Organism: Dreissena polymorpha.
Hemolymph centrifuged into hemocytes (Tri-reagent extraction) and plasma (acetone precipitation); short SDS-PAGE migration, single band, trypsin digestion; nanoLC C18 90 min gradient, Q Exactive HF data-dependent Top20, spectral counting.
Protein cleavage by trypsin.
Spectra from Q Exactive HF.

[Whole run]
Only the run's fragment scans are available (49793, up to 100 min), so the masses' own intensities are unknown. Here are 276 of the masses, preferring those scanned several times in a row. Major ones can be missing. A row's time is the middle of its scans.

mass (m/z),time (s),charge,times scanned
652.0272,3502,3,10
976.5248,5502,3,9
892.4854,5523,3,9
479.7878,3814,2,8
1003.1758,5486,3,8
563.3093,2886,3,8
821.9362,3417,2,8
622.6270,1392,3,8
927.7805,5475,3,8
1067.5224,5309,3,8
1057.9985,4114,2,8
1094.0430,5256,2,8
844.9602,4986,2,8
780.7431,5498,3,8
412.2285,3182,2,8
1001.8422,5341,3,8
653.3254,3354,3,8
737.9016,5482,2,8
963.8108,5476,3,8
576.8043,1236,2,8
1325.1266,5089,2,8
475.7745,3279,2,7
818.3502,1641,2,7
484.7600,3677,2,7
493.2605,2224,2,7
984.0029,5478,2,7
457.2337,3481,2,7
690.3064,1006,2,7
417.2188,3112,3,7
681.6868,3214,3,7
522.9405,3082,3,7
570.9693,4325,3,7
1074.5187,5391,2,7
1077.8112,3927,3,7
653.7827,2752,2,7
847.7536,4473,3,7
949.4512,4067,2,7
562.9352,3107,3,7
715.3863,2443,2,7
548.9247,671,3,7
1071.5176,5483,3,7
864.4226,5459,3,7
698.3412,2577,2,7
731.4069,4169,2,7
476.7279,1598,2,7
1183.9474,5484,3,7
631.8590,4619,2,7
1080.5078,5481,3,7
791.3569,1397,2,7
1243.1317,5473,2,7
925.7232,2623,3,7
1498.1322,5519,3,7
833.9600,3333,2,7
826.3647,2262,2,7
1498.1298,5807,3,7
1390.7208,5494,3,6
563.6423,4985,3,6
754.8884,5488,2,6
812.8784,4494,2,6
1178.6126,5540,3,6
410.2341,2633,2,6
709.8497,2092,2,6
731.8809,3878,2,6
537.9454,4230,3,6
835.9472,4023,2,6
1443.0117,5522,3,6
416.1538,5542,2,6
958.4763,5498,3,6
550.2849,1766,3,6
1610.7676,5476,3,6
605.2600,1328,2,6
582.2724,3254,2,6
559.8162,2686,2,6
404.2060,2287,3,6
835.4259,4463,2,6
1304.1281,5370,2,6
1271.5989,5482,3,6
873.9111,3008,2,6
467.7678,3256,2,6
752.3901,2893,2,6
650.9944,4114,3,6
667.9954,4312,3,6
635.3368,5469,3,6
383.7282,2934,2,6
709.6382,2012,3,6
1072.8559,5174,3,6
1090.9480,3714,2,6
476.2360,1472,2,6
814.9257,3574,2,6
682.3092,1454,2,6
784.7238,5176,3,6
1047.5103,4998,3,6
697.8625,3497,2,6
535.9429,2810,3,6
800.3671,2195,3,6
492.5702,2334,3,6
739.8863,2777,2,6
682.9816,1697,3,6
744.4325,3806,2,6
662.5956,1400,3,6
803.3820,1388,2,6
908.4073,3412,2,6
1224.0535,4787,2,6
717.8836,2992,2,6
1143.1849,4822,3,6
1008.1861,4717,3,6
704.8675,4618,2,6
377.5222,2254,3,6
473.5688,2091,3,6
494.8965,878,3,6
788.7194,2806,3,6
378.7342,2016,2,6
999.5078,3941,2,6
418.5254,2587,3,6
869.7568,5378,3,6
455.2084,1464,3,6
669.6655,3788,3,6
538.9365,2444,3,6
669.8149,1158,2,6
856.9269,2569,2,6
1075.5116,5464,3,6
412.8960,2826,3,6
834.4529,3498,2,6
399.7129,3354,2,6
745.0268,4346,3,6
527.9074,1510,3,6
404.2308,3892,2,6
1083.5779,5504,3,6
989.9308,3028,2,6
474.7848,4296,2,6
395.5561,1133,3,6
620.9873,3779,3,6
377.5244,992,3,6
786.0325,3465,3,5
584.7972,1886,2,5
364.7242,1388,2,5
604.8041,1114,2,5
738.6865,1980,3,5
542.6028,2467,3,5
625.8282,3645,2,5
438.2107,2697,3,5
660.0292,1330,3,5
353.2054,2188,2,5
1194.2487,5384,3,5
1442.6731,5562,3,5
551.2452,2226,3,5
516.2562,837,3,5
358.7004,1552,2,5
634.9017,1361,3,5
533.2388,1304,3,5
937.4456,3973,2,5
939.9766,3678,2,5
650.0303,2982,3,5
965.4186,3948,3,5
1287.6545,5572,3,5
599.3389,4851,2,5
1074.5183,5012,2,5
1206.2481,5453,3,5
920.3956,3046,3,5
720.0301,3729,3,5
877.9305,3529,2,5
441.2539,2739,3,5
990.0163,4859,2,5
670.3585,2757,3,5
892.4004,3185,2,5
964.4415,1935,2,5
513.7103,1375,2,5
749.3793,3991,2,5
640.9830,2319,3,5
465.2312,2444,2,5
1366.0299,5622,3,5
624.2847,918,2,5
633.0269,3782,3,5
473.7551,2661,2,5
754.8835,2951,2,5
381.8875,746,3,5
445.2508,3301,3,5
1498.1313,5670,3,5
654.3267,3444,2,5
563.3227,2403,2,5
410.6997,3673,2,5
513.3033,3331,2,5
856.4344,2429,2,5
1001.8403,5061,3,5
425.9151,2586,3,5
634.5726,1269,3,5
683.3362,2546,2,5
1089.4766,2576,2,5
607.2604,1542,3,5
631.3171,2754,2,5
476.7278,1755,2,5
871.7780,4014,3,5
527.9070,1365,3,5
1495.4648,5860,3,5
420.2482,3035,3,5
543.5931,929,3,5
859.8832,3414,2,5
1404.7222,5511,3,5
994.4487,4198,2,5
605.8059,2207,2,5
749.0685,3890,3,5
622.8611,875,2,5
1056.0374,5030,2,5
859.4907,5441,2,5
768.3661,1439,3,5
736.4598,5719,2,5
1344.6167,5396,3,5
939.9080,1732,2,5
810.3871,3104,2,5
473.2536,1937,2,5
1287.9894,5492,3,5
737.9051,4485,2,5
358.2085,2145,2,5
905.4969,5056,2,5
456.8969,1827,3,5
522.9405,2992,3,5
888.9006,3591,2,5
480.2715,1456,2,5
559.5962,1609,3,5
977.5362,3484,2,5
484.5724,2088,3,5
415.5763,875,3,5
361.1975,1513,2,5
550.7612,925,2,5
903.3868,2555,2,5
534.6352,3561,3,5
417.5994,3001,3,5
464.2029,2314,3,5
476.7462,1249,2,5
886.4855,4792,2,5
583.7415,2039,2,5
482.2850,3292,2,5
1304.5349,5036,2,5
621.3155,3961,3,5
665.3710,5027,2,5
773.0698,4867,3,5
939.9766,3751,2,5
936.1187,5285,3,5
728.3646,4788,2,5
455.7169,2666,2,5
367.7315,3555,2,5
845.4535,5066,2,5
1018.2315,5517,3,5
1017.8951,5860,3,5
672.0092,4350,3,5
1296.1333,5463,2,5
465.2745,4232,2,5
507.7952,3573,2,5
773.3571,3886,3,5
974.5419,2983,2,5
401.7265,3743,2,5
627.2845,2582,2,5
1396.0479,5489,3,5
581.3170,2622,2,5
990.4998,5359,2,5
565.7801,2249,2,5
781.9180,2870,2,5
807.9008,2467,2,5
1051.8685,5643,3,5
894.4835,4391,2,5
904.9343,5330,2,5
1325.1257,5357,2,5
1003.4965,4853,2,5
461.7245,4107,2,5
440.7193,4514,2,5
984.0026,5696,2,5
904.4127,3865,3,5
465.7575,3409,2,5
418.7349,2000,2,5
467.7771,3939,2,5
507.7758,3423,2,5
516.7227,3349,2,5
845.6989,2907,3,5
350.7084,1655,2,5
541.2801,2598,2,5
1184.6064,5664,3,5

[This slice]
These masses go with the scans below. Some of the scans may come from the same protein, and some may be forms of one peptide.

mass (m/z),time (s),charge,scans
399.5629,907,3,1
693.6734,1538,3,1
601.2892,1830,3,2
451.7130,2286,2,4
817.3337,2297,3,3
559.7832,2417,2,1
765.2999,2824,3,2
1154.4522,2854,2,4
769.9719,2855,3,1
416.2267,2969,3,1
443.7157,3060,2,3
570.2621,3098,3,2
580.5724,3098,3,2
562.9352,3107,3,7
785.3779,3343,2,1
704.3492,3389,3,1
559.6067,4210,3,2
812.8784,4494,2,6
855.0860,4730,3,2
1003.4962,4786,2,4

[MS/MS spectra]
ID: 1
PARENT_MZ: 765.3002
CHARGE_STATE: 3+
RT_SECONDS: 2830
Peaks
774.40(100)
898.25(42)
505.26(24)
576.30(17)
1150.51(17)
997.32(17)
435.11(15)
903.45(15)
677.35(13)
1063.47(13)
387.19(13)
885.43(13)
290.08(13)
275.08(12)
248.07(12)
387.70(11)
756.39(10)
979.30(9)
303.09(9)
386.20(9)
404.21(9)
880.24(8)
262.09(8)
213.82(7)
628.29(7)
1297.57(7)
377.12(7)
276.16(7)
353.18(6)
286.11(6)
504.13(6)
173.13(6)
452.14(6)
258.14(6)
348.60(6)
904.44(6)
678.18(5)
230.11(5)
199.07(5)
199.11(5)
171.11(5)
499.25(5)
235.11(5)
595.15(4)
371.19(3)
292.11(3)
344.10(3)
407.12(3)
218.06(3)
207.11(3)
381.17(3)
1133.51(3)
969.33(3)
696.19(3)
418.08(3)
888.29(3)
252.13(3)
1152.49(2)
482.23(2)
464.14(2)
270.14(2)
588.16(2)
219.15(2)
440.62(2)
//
Ranking:
1. C[+57.0215]GGC[+57.0215]C[+57.0215]TSDVFSC[+57.0215]EPTATQEK (prob. 99%)
Ion assignments:
int(PT-CO) 171.11
int(PT) 199.11
int(FS-CO) 207.11
b2 218.06
int(TQ) 230.11
int(FS) 235.11
int(SC[+57.0215]) 248.07
int(PTA-H2O) 252.13
y2-H2O 258.14
int(C[+57.0215]T) 262.09
int(PTA) 270.14
b3 275.08
y2 276.16
int(C[+57.0215]E) 290.08
int(PTAT) 371.19
y3-H2O 386.20
y3-NH3 387.19
y7++ 387.70
y3 404.21
a4 407.12
b4 435.11
int(C[+57.0215]TSD) 464.14
int(PTATQ) 499.25
y4 505.26
y5 576.30
b5 595.15
int(PTATQE) 628.29
y6 677.35
b6-H2O 678.18
b6 696.19
y7-H2O 756.39
y7 774.40
b8-H2O 880.24
y8-H2O 885.43
b8 898.25
y8 903.45
b9-H2O 979.30
b9 997.32
y9 1063.47
y10 1150.51
y11 1297.57

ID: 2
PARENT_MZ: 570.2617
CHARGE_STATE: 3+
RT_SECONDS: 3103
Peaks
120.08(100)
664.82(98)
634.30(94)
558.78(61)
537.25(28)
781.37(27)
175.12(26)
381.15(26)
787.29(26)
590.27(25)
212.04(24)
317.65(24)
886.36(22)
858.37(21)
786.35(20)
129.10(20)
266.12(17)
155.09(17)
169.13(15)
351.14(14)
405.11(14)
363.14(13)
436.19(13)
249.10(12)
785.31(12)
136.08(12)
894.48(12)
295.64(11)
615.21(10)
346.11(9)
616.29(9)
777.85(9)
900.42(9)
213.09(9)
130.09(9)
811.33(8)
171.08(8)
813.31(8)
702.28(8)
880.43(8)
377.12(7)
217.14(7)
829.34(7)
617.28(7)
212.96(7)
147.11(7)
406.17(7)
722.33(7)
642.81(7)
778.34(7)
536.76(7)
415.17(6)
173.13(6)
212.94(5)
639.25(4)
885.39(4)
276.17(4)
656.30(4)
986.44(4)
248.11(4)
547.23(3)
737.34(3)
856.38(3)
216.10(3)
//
Ranking:
1. HQDPDITVFPTC[+57.0215]TR + a sodium ion in place of a proton (+21.982 Da) (site open) (prob. 90%)
Ion assignments:
immonium F 120.08
y1 175.12
int(DP) 213.09
b2-H2O 248.11
b2-NH3 249.10
b2 266.12
y2 276.17
y5++ 317.65
b3-H2O 363.14
b3 381.15
b7-H2O++ 406.17
b7++ 415.17
y3 436.19
y4 537.25
b5 615.21
y10++ 616.29
y5-NH3 617.28
y5 634.30
y11-NH3++ 656.30
y11++ 664.82
y12++ 722.33
y13-NH3++ 777.85
y6 781.37
y13++ 786.35
b7-H2O 811.33
b7 829.34
y7 880.43

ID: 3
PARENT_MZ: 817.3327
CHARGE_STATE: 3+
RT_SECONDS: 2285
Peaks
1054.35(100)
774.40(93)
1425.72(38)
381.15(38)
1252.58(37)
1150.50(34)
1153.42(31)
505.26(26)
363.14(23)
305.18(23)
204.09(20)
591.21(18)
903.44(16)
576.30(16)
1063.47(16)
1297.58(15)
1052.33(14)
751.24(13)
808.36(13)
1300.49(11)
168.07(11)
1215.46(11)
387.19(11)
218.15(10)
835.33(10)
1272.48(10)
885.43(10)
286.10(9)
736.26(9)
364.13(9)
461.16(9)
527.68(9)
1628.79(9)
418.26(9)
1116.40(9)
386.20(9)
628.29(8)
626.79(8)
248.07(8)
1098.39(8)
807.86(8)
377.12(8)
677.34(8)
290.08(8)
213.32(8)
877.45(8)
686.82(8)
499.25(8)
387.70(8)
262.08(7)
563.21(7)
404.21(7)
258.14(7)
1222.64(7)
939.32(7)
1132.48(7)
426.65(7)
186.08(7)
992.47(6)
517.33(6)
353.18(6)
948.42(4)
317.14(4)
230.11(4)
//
Relative to scan 1, the neutral mass is about 156.10 Da heavier. The peaks in common include scan 1's y5, y6, y7, y7++, y8, y9, y10 and y11. Moved by the same mass: scan 1's b4 to 591.21 (b5 here), b5 to 751.24 (b6 here), b8 to 1054.35 (b9 here), b9 to 1153.42 (b10 here).
Ranking:
1. RC[+57.0215]GGC[+57.0215]C[+57.0215]TSDVFSC[+57.0215]EPTATQEK (prob. 99%)
Ion assignments:
int(TQ) 230.11
int(SC[+57.0215]) 248.07
y2-H2O 258.14
int(C[+57.0215]T) 262.08
int(C[+57.0215]E) 290.08
b2 317.14
y3-H2O 386.20
y3-NH3 387.19
y7++ 387.70
y3 404.21
b7++ 426.65
b8-H2O++ 461.16
int(PTATQ) 499.25
y4 505.26
b9++ 527.68
a5 563.21
y5 576.30
b5 591.21
y6 677.34
b6 751.24
y7 774.40
y8-H2O 885.43
y8 903.44
b8 939.32
b9 1054.35
y9 1063.47
y10-H2O 1132.48
y10 1150.50
b10 1153.42
y11 1297.58
b11 1300.49

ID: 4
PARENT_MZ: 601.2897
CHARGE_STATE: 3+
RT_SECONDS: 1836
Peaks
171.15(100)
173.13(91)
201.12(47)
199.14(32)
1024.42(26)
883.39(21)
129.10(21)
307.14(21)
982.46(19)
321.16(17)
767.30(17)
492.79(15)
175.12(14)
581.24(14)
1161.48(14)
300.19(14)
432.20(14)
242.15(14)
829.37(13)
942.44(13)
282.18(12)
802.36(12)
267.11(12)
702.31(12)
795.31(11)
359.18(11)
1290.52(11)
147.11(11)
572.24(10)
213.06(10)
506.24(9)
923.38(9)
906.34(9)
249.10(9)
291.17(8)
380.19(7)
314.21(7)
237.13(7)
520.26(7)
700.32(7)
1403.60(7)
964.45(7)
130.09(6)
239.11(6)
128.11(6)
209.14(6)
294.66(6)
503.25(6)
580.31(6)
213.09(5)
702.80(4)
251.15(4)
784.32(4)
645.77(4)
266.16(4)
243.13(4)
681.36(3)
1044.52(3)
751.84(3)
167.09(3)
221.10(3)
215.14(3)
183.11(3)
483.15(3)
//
Ranking:
1. VVTVIEHTQC[+71.0371]DAQC[+57.0215]K (prob. 70%)
2. none of these (prob. 30%)
Ion assignments:
y1-H2O 129.10
y1-NH3 130.09
y1 147.11
a2 171.15
int(VT-CO) 173.13
int(VT-H2O) 183.11
b2 199.14
int(VT) 201.12
int(IE-CO) 215.14
int(HT-H2O) 221.10
int(HT) 239.11
int(IE) 243.13
int(EH-H2O) 249.10
int(EH) 267.11
b3-H2O 282.18
b3 300.19
y2 307.14
int(TVI) 314.21
int(IEH) 380.19
y4 506.24
y9-H2O++ 572.24
y9++ 581.24
y10++ 645.77
y11++ 702.31
y12++ 751.84
y6 795.31
y13++ 802.36
y7-NH3 906.34
y7 923.38
y8 1024.42
y9 1161.48
y10 1290.52
y11 1403.60

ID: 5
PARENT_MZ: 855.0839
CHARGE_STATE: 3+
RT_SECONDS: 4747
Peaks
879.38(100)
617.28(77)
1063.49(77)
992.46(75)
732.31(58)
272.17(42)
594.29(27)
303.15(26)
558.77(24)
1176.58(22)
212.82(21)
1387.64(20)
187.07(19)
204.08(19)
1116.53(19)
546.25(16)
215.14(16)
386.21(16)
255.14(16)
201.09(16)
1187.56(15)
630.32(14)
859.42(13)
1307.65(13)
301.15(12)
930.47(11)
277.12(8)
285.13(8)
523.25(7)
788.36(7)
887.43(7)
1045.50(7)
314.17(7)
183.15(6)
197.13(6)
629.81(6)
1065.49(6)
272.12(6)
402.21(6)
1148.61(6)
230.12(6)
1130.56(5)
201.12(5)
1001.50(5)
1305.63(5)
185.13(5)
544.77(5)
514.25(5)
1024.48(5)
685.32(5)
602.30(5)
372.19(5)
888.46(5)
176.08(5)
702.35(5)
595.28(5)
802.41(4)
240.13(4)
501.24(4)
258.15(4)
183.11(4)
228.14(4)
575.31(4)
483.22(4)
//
Ranking:
1. GEAN[+0.9840]GKMVVTGAAAEIALFDAC[+57.0215]NPR (prob. 90%)
Ion assignments:
int(VT-H2O) 183.11
int(IA) 185.13
b2 187.07
int(EA) 201.09
int(VT) 201.12
a3 230.12
int(VTG-H2O) 240.13
y2-NH3 255.14
int(VTG) 258.15
int(AAE) 272.12
y2 272.17
int(N[+0.9840]GK) 301.15
int(AEI) 314.17
int(AN[+0.9840]GK) 372.19
y3 386.21
b11-H2O++ 514.25
b11++ 523.25
y4 546.25
b12++ 558.77
b13++ 594.29
y5 617.28
b14++ 629.81
b15-H2O++ 685.32
y6 732.31
b8 788.36
y7 879.38
b9 887.43
y8 992.46
b11 1045.50
y9 1063.49
b12 1116.53
y10 1176.58
b13 1187.56
y11 1305.63
b15 1387.64

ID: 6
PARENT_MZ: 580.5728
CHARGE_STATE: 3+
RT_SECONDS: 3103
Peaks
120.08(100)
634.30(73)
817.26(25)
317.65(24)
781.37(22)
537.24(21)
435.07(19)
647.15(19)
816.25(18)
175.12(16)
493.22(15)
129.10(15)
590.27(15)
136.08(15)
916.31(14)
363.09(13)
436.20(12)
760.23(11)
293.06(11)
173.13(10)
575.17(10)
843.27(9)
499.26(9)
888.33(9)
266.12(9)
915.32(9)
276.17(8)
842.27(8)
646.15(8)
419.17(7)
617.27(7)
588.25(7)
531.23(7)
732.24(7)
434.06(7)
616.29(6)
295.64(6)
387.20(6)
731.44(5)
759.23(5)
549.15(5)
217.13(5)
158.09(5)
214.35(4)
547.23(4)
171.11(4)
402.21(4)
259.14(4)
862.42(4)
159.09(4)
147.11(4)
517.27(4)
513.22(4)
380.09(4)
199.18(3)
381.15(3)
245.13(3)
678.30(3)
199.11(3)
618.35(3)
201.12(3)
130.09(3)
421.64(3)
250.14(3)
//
Against scan 2, the neutral mass is about 30.93 Da heavier. The peaks in common include that scan's b2, y1, y2, y3, y4, y5, y5++ and y6. Shifted by that mass: that scan's b5 to 646.15.
Ranking:
1. HQDPDITVFPTC[+57.0215]TR, carrying an iron(III) ion in place of three protons (+52.911 Da) at an undetermined site (prob. 90%)
Ion assignments:
immonium F 120.08
y1-NH3 158.09
int(PT-CO) 171.11
int(TV-CO) 173.13
y1 175.12
int(PT) 199.11
int(TV) 201.12
int(FP-CO) 217.13
int(FP) 245.13
y2-NH3 259.14
b2 266.12
y2 276.17
y5++ 317.65
y3-NH3 419.17
b7-H2O++ 421.64
b3 434.06
y3 436.20
y4 537.24
y5-H2O 616.29
y5-NH3 617.27
y5 634.30
b5 646.15
b6 759.23
y6 781.37
b7-H2O 842.27
y7-H2O 862.42

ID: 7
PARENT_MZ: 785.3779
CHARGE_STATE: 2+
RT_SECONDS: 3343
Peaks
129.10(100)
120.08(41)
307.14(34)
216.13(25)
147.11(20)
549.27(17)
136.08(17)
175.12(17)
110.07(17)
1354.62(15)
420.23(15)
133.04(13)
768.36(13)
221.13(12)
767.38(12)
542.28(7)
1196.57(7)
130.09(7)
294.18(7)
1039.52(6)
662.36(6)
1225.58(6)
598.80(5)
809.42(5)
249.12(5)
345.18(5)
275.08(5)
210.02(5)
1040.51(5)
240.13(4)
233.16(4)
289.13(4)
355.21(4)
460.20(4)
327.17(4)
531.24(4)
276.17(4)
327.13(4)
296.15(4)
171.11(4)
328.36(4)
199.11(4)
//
Ranking:
1. SKEDATEFLEIC[+57.0215]K (prob. 99%)
Ion assignments:
immonium F 120.08
y1-H2O 129.10
y1-NH3 130.09
immonium C(cam) 133.04
y1 147.11
b2-NH3 199.11
b2 216.13
y2-H2O 289.13
y2 307.14
b3-H2O 327.17
b3 345.18
y3 420.23
b4 460.20
b5 531.24
y4 549.27
y5 662.36
y6 809.42
y8 1039.52
y10 1225.58
y11 1354.62

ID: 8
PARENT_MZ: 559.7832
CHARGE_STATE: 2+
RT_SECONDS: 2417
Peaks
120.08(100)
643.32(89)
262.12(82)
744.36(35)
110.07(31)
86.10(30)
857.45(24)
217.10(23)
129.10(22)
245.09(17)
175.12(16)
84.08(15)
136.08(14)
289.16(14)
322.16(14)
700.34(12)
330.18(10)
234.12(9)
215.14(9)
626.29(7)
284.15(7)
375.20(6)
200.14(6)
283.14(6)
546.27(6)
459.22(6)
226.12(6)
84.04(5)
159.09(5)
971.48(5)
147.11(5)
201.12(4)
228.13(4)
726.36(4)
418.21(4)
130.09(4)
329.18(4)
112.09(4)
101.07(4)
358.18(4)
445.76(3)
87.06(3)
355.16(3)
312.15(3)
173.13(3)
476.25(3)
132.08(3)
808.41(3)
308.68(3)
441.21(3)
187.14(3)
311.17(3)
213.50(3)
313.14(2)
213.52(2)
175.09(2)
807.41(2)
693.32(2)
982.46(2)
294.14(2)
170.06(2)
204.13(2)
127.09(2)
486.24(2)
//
Ranking:
1. FNITPQENR (prob. 99%)
Ion assignments:
immonium E-H2O 84.04
immonium L/I 86.10
immonium N 87.06
immonium Q 101.07
immonium R-NH3 112.09
immonium F 120.08
y1 175.12
int(IT-CO) 187.14
int(NI-CO) 200.14
int(IT) 215.14
int(PQ) 226.12
int(NI) 228.13
a2 234.12
b2-NH3 245.09
b2 262.12
y2 289.16
int(NIT-H2O) 311.17
y5++ 322.16
int(NIT) 329.18
int(PQE) 355.16
b3-NH3 358.18
b3 375.20
y3 418.21
b4-NH3 459.22
b4 476.25
y4 546.27
y5-NH3 626.29
y5 643.32
y6 744.36
y7 857.45

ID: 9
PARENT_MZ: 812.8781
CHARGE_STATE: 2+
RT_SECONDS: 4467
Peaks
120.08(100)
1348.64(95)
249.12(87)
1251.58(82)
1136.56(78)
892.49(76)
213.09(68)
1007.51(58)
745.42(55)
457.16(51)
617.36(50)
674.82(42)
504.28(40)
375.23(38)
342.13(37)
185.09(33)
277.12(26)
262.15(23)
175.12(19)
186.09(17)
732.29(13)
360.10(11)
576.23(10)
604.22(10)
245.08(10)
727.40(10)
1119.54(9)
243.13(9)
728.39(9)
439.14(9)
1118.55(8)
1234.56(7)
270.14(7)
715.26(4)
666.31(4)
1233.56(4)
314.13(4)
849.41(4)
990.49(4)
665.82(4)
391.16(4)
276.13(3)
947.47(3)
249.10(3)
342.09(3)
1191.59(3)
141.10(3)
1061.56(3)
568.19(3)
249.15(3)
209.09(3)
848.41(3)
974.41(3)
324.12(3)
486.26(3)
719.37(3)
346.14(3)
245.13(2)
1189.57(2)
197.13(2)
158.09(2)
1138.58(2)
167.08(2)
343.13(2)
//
Ranking:
1. FEPDEDFQLELSR (prob. 99%)
Ion assignments:
immonium F 120.08
y1-NH3 158.09
y1 175.12
int(PD-CO) 185.09
int(PD) 213.09
int(LE) 243.13
int(DE) 245.08
y2-NH3 245.13
a2 249.12
y2 262.15
int(FQ) 276.13
b2 277.12
int(EPD-H2O) 324.12
int(DED-H2O) 342.09
int(EPD) 342.13
int(DED) 360.10
y3 375.23
int(DFQ) 391.16
int(PDED) 457.16
y4-H2O 486.26
y4 504.28
int(PDEDF) 604.22
y5 617.36
y11-H2O++ 665.82
y11-NH3++ 666.31
y11++ 674.82
b6-H2O 715.26
y6-H2O 727.40
y6-NH3 728.39
y6 745.42
y7 892.49
y8-NH3 990.49
y8 1007.51
y9-H2O 1118.55
y9-NH3 1119.54
y9 1136.56
y10-H2O 1233.56
y10-NH3 1234.56
y10 1251.58
y11 1348.64

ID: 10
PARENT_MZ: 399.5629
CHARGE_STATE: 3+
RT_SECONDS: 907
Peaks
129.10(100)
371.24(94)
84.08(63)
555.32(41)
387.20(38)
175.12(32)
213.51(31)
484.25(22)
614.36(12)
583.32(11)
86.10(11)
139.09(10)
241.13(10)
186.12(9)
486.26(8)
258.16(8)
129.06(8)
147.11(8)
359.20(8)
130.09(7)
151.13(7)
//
Ranking:
1. TREPVKDPVR (prob. 99%)
Ion assignments:
immonium K-NH3 84.08
y1 175.12
y3++ 186.12
b2-NH3 241.13
b2 258.16
a3 359.20
y3 371.24
b3 387.20
b4 484.25
y4 486.26
a5 555.32
b5 583.32
y5 614.36

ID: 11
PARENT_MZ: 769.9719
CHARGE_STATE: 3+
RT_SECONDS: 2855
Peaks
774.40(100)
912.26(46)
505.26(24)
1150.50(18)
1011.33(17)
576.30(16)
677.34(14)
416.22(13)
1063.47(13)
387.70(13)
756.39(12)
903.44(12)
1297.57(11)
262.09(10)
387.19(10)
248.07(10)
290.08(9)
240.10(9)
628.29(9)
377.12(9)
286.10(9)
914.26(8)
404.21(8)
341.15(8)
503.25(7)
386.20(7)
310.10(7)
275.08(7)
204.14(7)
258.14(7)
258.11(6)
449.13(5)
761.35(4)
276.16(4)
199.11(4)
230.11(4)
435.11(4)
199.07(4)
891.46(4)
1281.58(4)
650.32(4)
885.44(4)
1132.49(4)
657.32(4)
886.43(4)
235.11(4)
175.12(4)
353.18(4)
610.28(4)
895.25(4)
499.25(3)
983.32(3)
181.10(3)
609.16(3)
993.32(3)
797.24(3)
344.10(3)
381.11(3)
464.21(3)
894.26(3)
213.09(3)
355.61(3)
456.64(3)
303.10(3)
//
Compared with scan 1, this peptide measures about 14.02 Da heavier. Shared peaks include that scan's y5, y6, y7, y7++, y8, y9, y10 and y11. Moved by the same mass: scan 1's b4 to 449.13, b5 to 609.16, b8 to 912.26, b9 to 1011.33.
Ranking:
1. C[+57.0215]GGC[+71.0371]C[+57.0215]TSDVFSC[+57.0215]EPTATQEK (prob. 90%)
Ion assignments:
int(PT-H2O) 181.10
int(PT) 199.11
int(TQ) 230.11
int(FS) 235.11
int(SC[+57.0215]) 248.07
y2-H2O 258.14
int(C[+57.0215]T) 262.09
b3 275.08
y2 276.16
int(C[+57.0215]E) 290.08
y3-H2O 386.20
y3-NH3 387.19
y7++ 387.70
y3 404.21
b4 449.13
int(PTATQ) 499.25
y4 505.26
y5 576.30
b5 609.16
int(PTATQE) 628.29
y6 677.34
y7-H2O 756.39
y7 774.40
b7 797.24
b8-H2O 894.26
y8 903.44
b8 912.26
b9-H2O 993.32
b9 1011.33
y9 1063.47
y10-H2O 1132.49
y10 1150.50
y11 1297.57

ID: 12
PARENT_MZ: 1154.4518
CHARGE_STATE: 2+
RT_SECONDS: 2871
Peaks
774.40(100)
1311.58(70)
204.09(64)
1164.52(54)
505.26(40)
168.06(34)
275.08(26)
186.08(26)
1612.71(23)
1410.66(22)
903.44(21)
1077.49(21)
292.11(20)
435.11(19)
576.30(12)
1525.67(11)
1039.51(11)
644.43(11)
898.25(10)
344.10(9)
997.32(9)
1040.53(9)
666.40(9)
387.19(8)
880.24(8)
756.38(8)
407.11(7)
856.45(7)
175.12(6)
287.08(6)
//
The same neutral mass as scan 11, in a different charge state and at about the same time. A modification may sit on another residue here, which would move the fragments between the two sites. Shared peaks include that scan's b3, y4, y5, y7 and y8.
Ranking:
1. C[+57.0215]GGC[+57.0215]C[+57.0215]TSDVFSC[+71.0371]EPTATQEK (prob. 90%)
Ion assignments:
b3 275.08
y3-NH3 387.19
a4 407.11
b4 435.11
y4 505.26
y5 576.30
y7-H2O 756.38
y7 774.40
b8-H2O 880.24
b8 898.25
y8 903.44
b9 997.32
y9 1077.49
y10 1164.52
y11 1311.58
y12 1410.66
y13 1525.67
y14 1612.71

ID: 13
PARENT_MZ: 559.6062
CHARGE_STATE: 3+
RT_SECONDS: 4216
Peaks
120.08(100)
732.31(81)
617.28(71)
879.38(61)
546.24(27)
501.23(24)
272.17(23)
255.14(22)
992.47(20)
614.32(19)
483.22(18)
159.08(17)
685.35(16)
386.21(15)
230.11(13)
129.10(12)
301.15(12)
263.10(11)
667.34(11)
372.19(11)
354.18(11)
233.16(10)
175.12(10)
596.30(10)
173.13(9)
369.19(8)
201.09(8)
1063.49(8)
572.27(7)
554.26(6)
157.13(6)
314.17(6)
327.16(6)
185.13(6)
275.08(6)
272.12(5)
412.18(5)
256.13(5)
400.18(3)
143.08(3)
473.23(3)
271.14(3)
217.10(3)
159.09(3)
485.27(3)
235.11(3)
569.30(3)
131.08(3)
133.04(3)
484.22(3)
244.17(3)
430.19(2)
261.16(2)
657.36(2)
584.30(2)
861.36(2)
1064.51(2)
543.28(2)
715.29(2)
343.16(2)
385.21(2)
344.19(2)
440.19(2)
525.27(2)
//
Against scan 5, the neutral mass is about 886.43 Da lighter. Recurring here: that scan's y2, y3, y4, y5, y6, y7, y8 and y9.
Ranking:
1. TGAAAEIALFDAC[+57.0215]NPR (prob. 99%)
Ion assignments:
immonium F 120.08
a2 131.08
immonium C(cam) 133.04
int(AA) 143.08
int(IA-CO) 157.13
b2 159.08
y1 175.12
int(IA) 185.13
int(AE) 201.09
b3 230.11
int(LF-CO) 233.16
int(FD-CO) 235.11
y2-NH3 255.14
int(LF) 261.16
int(FD) 263.10
int(GAAA) 271.14
int(AAE) 272.12
y2 272.17
int(C[+57.0215]N) 275.08
b4 301.15
int(AEI) 314.17
int(AAAE) 343.16
a5 344.19
b5-H2O 354.18
y3-NH3 369.19
b5 372.19
int(AAEI) 385.21
y3 386.21
y7++ 440.19
a6 473.23
b6-H2O 483.22
b6 501.23
y4 546.24
b7-H2O 596.30
b7 614.32
y5 617.28
a8 657.36
b8-H2O 667.34
b8 685.35
y6-NH3 715.29
y6 732.31
y7-H2O 861.36
y7 879.38
y8 992.47
y9 1063.49

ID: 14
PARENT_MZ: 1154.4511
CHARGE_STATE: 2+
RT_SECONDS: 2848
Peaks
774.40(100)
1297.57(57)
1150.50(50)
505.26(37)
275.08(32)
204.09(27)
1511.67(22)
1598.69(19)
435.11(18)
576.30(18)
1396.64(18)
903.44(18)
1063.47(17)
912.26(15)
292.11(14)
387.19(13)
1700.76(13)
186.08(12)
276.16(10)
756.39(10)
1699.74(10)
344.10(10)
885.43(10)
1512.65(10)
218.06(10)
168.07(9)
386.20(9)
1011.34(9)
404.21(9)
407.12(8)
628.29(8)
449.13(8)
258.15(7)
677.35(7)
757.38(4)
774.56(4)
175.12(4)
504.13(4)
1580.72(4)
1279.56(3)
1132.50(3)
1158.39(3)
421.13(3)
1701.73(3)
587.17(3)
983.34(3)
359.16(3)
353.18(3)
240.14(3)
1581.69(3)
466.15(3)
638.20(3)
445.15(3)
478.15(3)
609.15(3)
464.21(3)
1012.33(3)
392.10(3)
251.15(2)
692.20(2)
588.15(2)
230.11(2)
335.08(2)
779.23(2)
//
Same precursor as scan 12 and at about the same time. A modification may sit on another residue here, which would move the fragments between the two sites. Recurring here: scan 12's b3, b4, y4, y5, y7 and y8.
Ranking:
1. C[+57.0215]GGC[+57.0215]C[+71.0371]TSDVFSC[+57.0215]EPTATQEK (prob. 90%)
Ion assignments:
b2 218.06
int(TQ) 230.11
y2-H2O 258.15
b3 275.08
y2 276.16
int(C[+57.0215]C[+71.0371]) 335.08
int(TQE) 359.16
y3-H2O 386.20
y3-NH3 387.19
int(GC[+57.0215]C[+71.0371]) 392.10
y3 404.21
a4 407.12
b4 435.11
int(GGC[+57.0215]C[+71.0371]) 449.13
y4 505.26
y5 576.30
b5 609.15
y6 677.35
b6-H2O 692.20
y7-H2O 756.39
y7-NH3 757.38
y7 774.40
b7-H2O 779.23
y8-H2O 885.43
y8 903.44
b8 912.26
a9 983.34
b9 1011.34
y9 1063.47
y10-H2O 1132.50
y10 1150.50
b10 1158.39
y11-H2O 1279.56
y11 1297.57
y12 1396.64
y13 1511.67
y14 1598.69
y15 1699.74

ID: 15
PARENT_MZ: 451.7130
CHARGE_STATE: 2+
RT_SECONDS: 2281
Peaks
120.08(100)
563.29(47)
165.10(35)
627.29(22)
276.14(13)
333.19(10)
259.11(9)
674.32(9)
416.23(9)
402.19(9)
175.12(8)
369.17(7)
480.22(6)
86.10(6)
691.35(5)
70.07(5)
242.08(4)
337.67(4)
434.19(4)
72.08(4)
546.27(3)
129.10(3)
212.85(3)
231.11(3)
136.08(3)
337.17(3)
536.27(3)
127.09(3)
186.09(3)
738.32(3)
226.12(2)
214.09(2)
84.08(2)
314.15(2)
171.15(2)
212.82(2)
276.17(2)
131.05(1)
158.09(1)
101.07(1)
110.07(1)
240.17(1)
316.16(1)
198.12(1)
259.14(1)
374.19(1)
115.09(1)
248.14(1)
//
Ranking:
1. FQFM[+15.9949]GTR (prob. 99%)
Ion assignments:
immonium Q 101.07
immonium F 120.08
y1-NH3 158.09
y1 175.12
a2 248.14
b2-NH3 259.11
y2-NH3 259.14
b2 276.14
y2 276.17
y5++ 314.15
y3-NH3 316.16
y3 333.19
y6-H2O++ 369.17
y4-CH4SO 416.23
y4 480.22
y5-CH4SO 563.29
y5 627.29
y6-CH4SO 691.35
y6-NH3 738.32

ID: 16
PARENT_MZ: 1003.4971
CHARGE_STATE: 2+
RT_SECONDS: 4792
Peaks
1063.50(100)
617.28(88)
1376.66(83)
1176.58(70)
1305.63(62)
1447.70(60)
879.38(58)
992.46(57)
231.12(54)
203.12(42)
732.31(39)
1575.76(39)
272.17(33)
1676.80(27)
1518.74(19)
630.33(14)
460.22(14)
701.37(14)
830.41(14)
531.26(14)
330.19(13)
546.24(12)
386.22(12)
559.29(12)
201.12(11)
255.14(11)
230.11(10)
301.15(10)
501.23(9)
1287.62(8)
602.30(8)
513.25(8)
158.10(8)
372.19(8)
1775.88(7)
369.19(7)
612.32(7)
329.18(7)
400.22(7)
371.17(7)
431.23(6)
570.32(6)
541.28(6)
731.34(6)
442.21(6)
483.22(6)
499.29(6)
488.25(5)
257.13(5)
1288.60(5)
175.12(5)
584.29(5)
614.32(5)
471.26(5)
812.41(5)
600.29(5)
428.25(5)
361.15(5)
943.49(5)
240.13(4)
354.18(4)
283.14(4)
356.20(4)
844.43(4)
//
Compared with scan 13, this peptide measures about 329.18 Da heavier. The peaks in common include scan 13's y2, y3, y4, y5, y6, y7, y8 and y9. Moved by the same mass: scan 13's b2 to 488.25 (b5 here), b3 to 559.29 (b6 here), b4 to 630.33 (b7 here), b5 to 701.37 (b8 here), b6 to 830.41 (b9 here).
Ranking:
1. MVVTGAAAEIALFDAC[+57.0215]NPR (prob. 99%)
Ion assignments:
y1 175.12
int(VT) 201.12
a2 203.12
int(TGA) 230.11
b2 231.12
y2-NH3 255.14
y2 272.17
int(TGAA) 301.15
int(VTGA) 329.18
b3 330.19
y3-NH3 369.19
y3 386.22
b4 431.23
b5 488.25
b6-H2O 541.28
y4 546.24
b6 559.29
b7-H2O 612.32
y5 617.28
b7 630.33
b8 701.37
y6 732.31
b9-H2O 812.41
b9 830.41
y7 879.38
b10 943.49
y8 992.46
y9 1063.50
y10 1176.58
y11-H2O 1287.62
y11-NH3 1288.60
y11 1305.63
y12 1376.66
y13 1447.70
y14 1518.74
y15 1575.76
y16 1676.80
y17 1775.88

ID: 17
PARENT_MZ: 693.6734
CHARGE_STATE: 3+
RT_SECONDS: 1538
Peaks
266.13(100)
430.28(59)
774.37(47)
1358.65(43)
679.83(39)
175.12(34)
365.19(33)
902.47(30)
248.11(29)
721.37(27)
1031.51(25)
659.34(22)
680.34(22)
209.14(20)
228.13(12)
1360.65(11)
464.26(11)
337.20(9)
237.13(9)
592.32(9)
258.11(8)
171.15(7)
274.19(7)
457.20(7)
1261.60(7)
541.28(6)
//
Ranking:
1. GAHVVQEPTEEKDNDGVVR (prob. 99%)
Ion assignments:
y1 175.12
int(HV-CO) 209.14
int(VQ) 228.13
int(HV) 237.13
b3-H2O 248.11
int(QE) 258.11
b3 266.13
y2 274.19
a4 337.20
b4 365.19
y4 430.28
int(EPTE) 457.20
b5 464.26
b6 592.32
y6 659.34
y12++ 679.83
b7 721.37
y7 774.37
y8 902.47
y9 1031.51
y11 1261.60
y12 1358.65

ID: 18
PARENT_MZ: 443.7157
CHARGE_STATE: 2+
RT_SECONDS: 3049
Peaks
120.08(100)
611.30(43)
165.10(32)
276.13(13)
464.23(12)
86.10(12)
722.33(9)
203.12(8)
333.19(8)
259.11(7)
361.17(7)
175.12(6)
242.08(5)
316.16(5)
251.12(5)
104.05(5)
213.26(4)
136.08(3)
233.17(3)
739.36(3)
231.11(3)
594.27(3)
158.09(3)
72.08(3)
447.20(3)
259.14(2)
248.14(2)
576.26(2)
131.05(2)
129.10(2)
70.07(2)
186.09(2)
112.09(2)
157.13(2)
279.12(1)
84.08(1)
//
Relative to scan 15, this peptide measures about 15.99 Da lighter. Recurring here: scan 15's b2, y1 and y3. Moved by the same mass: that scan's y4 to 464.23, y5 to 611.30.
Ranking:
1. FQFMGTR (prob. 99%)
Ion assignments:
immonium M 104.05
immonium R-NH3 112.09
immonium F 120.08
y1-NH3 158.09
y1 175.12
a2 248.14
int(FM-CO) 251.12
b2-NH3 259.11
y2-NH3 259.14
b2 276.13
int(FM) 279.12
y3-NH3 316.16
y3 333.19
y6-H2O++ 361.17
y4-NH3 447.20
y4 464.23
y5-NH3 594.27
y5 611.30
y6-NH3 722.33
y6 739.36

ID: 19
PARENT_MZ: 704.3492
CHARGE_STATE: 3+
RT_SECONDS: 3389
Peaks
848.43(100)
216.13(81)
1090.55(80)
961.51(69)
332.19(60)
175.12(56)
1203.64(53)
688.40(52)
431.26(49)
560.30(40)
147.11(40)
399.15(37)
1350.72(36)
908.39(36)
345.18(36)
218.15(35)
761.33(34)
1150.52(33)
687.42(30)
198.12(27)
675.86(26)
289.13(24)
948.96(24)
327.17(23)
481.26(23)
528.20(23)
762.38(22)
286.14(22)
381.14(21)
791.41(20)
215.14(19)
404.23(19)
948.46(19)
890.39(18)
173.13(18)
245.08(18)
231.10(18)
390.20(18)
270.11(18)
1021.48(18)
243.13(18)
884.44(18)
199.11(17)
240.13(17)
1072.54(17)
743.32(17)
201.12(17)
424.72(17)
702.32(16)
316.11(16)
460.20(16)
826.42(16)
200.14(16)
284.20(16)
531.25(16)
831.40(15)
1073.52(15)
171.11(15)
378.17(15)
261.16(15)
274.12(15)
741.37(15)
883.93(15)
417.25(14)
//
Relative to scan 7, the neutral mass is about 541.28 Da heavier. Shared peaks include that scan's b2, b3, b4 and y1. Shifted by that mass: that scan's y2 to 848.43 (y7 here), y3 to 961.51 (y8 here), y4 to 1090.55 (y9 here), y5 to 1203.64 (y10 here), y6 to 1350.72 (y11 here).
Ranking:
1. SKEDATEFLEIC[+57.0215]KEVNAK (prob. 99%)
Ion assignments:
y1 147.11
b2-H2O 198.12
b2-NH3 199.11
y2-H2O 200.14
y2-NH3 201.12
int(LE-CO) 215.14
b2 216.13
y2 218.15
int(TE) 231.10
int(LE) 243.13
int(ED) 245.08
int(FL) 261.16
int(IC[+57.0215]) 274.12
int(C[+57.0215]K) 289.13
int(EDA) 316.11
b3-H2O 327.17
y3 332.19
b3 345.18
int(TEF) 378.17
int(EFL) 390.20
y7++ 424.72
y4 431.26
b4 460.20
y8++ 481.26
y5 560.30
y11++ 675.86
y6 688.40
b7-H2O 743.32
b7 761.33
y14++ 826.42
y7-NH3 831.40
y7 848.43
y15++ 883.93
b8-H2O 890.39
b8 908.39
y16++ 948.46
y16++ M+1 948.96
y8 961.51
b9 1021.48
y9-H2O 1072.54
y9-NH3 1073.52
y9 1090.55
b10 1150.52
y10 1203.64
y11 1350.72

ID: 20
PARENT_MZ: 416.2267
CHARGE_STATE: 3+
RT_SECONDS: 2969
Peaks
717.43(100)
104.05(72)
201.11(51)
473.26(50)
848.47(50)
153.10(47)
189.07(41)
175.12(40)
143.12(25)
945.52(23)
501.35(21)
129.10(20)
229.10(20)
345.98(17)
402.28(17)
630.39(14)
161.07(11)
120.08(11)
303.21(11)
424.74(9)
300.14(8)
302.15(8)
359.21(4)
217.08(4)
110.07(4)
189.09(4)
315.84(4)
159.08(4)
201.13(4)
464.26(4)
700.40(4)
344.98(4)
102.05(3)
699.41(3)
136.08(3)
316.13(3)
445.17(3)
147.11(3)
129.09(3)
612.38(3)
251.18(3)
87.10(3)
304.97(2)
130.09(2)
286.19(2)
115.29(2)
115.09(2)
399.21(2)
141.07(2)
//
Ranking:
1. MGLPMSEVVKR (prob. 99%)
Ion assignments:
immonium E 102.05
immonium M 104.05
a2 161.07
y1 175.12
b2 189.07
int(SE-CO) 189.09
int(PM-CO) 201.11
int(SE) 217.08
int(PM) 229.10
y4++ 251.18
y2-NH3 286.19
b3 302.15
y2 303.21
y8+++ 315.84
int(PMS) 316.13
y6++ 359.21
b4 399.21
y3 402.28
y7++ 424.74
int(PMSE) 445.17
y8-H2O++ 464.26
y8++ 473.26
y4 501.35
y5-H2O 612.38
y5 630.39
y6-H2O 699.41
y6-NH3 700.40
y6 717.43
y7 848.47
y8 945.52

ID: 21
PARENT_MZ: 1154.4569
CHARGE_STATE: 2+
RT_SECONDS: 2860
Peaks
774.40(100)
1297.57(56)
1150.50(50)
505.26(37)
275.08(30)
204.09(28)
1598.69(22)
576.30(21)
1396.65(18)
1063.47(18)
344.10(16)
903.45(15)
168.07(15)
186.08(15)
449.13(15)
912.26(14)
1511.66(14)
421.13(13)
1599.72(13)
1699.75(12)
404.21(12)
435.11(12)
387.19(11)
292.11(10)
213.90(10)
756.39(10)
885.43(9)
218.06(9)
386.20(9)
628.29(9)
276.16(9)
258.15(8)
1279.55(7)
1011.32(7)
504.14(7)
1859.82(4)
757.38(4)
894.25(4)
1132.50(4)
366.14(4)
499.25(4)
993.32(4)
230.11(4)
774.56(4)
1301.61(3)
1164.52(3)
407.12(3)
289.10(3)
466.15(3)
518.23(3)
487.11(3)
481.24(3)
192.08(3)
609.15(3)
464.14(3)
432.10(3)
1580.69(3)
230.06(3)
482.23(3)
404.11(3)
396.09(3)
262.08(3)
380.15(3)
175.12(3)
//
Same neutral mass as scan 11, in a different charge state and at about the same time. Shared peaks include scan 11's y3, y4, y5, y7, y8, y9, y10 and y11.
Ranking:
1. C[+57.0215]GGC[+71.0371]C[+57.0215]TSDVFSC[+57.0215]EPTATQEK (prob. 90%)
Ion assignments:
b2 218.06
int(TQ) 230.11
y2-H2O 258.15
int(C[+57.0215]T) 262.08
b3 275.08
y2 276.16
int(GGC[+71.0371]) 289.10
y3-H2O 386.20
y3-NH3 387.19
y3 404.21
a4 421.13
b4 449.13
int(C[+57.0215]TSD) 464.14
int(PTATQ) 499.25
y4 505.26
y5 576.30
b5 609.15
y7-H2O 756.39
y7-NH3 757.38
y7 774.40
y8-H2O 885.43
b8-H2O 894.25
y8 903.45
b8 912.26
b9-H2O 993.32
b9 1011.32
y9 1063.47
y10-H2O 1132.50
y10 1150.50
y11-H2O 1279.55
y11 1297.57
y12 1396.65
y13 1511.66
y14-H2O 1580.69
y14 1598.69
y15 1699.75

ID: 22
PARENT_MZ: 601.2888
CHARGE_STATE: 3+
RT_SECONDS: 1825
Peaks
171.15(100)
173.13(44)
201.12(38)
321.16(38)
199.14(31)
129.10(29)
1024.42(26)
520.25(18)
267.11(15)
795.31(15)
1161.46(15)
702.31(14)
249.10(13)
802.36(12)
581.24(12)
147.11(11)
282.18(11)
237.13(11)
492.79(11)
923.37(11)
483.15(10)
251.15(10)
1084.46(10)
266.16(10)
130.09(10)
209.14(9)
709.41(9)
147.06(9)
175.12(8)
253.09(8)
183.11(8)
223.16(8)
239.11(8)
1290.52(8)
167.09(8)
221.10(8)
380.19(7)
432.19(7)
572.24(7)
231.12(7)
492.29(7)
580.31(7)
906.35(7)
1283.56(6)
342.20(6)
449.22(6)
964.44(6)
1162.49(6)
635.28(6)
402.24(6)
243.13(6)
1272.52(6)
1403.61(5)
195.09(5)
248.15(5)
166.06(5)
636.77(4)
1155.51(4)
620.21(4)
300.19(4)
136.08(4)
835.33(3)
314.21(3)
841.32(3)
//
Ranking:
1. VVTVIEHTQC[+57.0215]DAQC[+71.0371]K (prob. 90%)
Ion assignments:
y1-H2O 129.10
y1-NH3 130.09
y1 147.11
a2 171.15
int(VT-CO) 173.13
int(VT-H2O) 183.11
b2 199.14
int(VT) 201.12
int(HT-H2O) 221.10
int(HT) 239.11
int(IE) 243.13
int(EH-H2O) 249.10
int(EH) 267.11
b3-H2O 282.18
b3 300.19
int(TVI) 314.21
y2 321.16
int(VIE) 342.20
int(IEH) 380.19
y3-NH3 432.19
y3 449.22
y4 520.25
y9-H2O++ 572.24
y9++ 581.24
y5 635.28
y10-H2O++ 636.77
y11++ 702.31
y6 795.31
y13++ 802.36
y7-NH3 906.35
y7 923.37
y8 1024.42
y9 1161.46
y10-H2O 1272.52
y10 1290.52
y11 1403.61

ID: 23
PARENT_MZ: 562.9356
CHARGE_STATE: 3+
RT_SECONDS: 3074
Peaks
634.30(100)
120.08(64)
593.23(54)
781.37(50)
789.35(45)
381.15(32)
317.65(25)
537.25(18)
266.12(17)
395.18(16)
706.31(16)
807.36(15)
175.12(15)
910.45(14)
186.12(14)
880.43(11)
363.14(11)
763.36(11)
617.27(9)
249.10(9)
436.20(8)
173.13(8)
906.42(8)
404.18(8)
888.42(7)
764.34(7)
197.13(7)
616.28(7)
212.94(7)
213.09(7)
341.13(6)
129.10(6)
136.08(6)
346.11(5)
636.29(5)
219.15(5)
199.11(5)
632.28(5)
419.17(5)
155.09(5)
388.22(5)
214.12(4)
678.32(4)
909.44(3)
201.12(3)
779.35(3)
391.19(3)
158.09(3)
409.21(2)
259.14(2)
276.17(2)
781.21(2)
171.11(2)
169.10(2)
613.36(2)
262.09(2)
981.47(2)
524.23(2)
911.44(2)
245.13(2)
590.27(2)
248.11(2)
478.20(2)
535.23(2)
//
Compared with scan 2, the neutral mass is about 21.98 Da lighter. Recurring here: that scan's y1, y2, y3, y4, y5, y5++, y6 and y7. Shifted by that mass, divided by the ion's charge: that scan's b5 to 593.23, b7 to 807.36, b7++ to 404.18.
Ranking:
1. HQDPDITVFPTC[+57.0215]TR (prob. 99%)
Ion assignments:
immonium F 120.08
y1-NH3 158.09
int(PT-CO) 171.11
int(TV-CO) 173.13
y1 175.12
int(PT) 199.11
int(TV) 201.12
int(DP) 213.09
b2-H2O 248.11
b2-NH3 249.10
y2-NH3 259.14
int(TC[+57.0215]) 262.09
b2 266.12
y2 276.17
y5++ 317.65
b3-H2O 363.14
b3 381.15
y6++ 391.19
b7-H2O++ 395.18
b7++ 404.18
y3-NH3 419.17
y3 436.20
b4 478.20
y4 537.25
b5 593.23
y5-H2O 616.28
y5-NH3 617.27
y5 634.30
a6 678.32
b6 706.31
y6-H2O 763.36
y6-NH3 764.34
y6 781.37
b7-H2O 789.35
b7 807.36
y7 880.43
b8-H2O 888.42
b8 906.42

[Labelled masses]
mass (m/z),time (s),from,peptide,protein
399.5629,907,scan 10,TREPVKDPVR,Septin-7 (A0A9D3Y618)
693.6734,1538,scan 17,GAHVVQEPTEEKDNDGVVR,4-hydroxyphenylpyruvate dioxygenase (A0A9D4LGE7)
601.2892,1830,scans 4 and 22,VVTVIEHTQC[+57.0215]DAQC[+71.0371]K,Platelet-derived growth factor (PDGF) family profile domain-containing protein (A0A9D4QTC7)
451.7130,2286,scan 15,FQFM[+15.9949]GTR,Platelet-derived growth factor (PDGF) family profile domain-containing protein (A0A9D4QTC7)
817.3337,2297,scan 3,RC[+57.0215]GGC[+57.0215]C[+57.0215]TSDVFSC[+57.0215]EPTATQEK,Platelet-derived growth factor (PDGF) family profile domain-containing protein (A0A9D4QTC7)
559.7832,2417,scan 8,FNITPQENR,E1 ubiquitin-activating enzyme (A0A9D4JP70)
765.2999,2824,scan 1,C[+57.0215]GGC[+57.0215]C[+57.0215]TSDVFSC[+57.0215]EPTATQEK,Platelet-derived growth factor (PDGF) family profile domain-containing protein (A0A9D4QTC7)
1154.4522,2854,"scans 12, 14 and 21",C[+57.0215]GGC[+57.0215]C[+57.0215]TSDVFSC[+71.0371]EPTATQEK,Platelet-derived growth factor (PDGF) family profile domain-containing protein (A0A9D4QTC7)
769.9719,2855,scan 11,C[+57.0215]GGC[+71.0371]C[+57.0215]TSDVFSC[+57.0215]EPTATQEK,Platelet-derived growth factor (PDGF) family profile domain-containing protein (A0A9D4QTC7)
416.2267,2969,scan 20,MGLPMSEVVKR,E1 ubiquitin-activating enzyme (A0A9D4JP70)
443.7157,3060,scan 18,FQFMGTR,Platelet-derived growth factor (PDGF) family profile domain-containing protein (A0A9D4QTC7)
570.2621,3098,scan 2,HQDPDITVFPTC[+57.0215]TR with a sodium ion in place of a proton (+21.982 Da); the site is not settled,Platelet-derived growth factor (PDGF) family profile domain-containing protein (A0A9D4QTC7)
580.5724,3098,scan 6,HQDPDITVFPTC[+57.0215]TR + an iron(III) ion in place of three protons (+52.911 Da) (site open),Platelet-derived growth factor (PDGF) family profile domain-containing protein (A0A9D4QTC7)
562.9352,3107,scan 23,HQDPDITVFPTC[+57.0215]TR,Platelet-derived growth factor (PDGF) family profile domain-containing protein (A0A9D4QTC7)
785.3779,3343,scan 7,SKEDATEFLEIC[+57.0215]K,E1 ubiquitin-activating enzyme (A0A9D4JP70)
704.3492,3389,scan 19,SKEDATEFLEIC[+57.0215]KEVNAK,E1 ubiquitin-activating enzyme (A0A9D4JP70)
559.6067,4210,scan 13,TGAAAEIALFDAC[+57.0215]NPR,Platelet-derived growth factor (PDGF) family profile domain-containing protein (A0A9D4QTC7)
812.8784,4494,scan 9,FEPDEDFQLELSR,Platelet-derived growth factor (PDGF) family profile domain-containing protein (A0A9D4QTC7)
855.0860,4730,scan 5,GEAN[+0.9840]GKMVVTGAAAEIALFDAC[+57.0215]NPR,Platelet-derived growth factor (PDGF) family profile domain-containing protein (A0A9D4QTC7)
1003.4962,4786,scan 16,MVVTGAAAEIALFDAC[+57.0215]NPR,Platelet-derived growth factor (PDGF) family profile domain-containing protein (A0A9D4QTC7)

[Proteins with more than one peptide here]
- Scans 1, 2, 3, 5, 6, 9, 11, 12, 13, 14, 15, 16, 18, 21, 22 and 23: 9 peptides of Platelet-derived growth factor (PDGF) family profile domain-containing protein (DPMN_116218, A0A9D4QTC7). These scans cover residues 18-30, 60-84, 93-106, 109-129 and 146-167 of its 363 residues. Scan 4 may belong here too.
- Scans 7, 8, 19 and 20: 4 peptides of E1 ubiquitin-activating enzyme (DPMN_121144, A0A9D4JP70). These scans cover residues 344-361, 535-543 and 1000-1010 of its 1047 residues.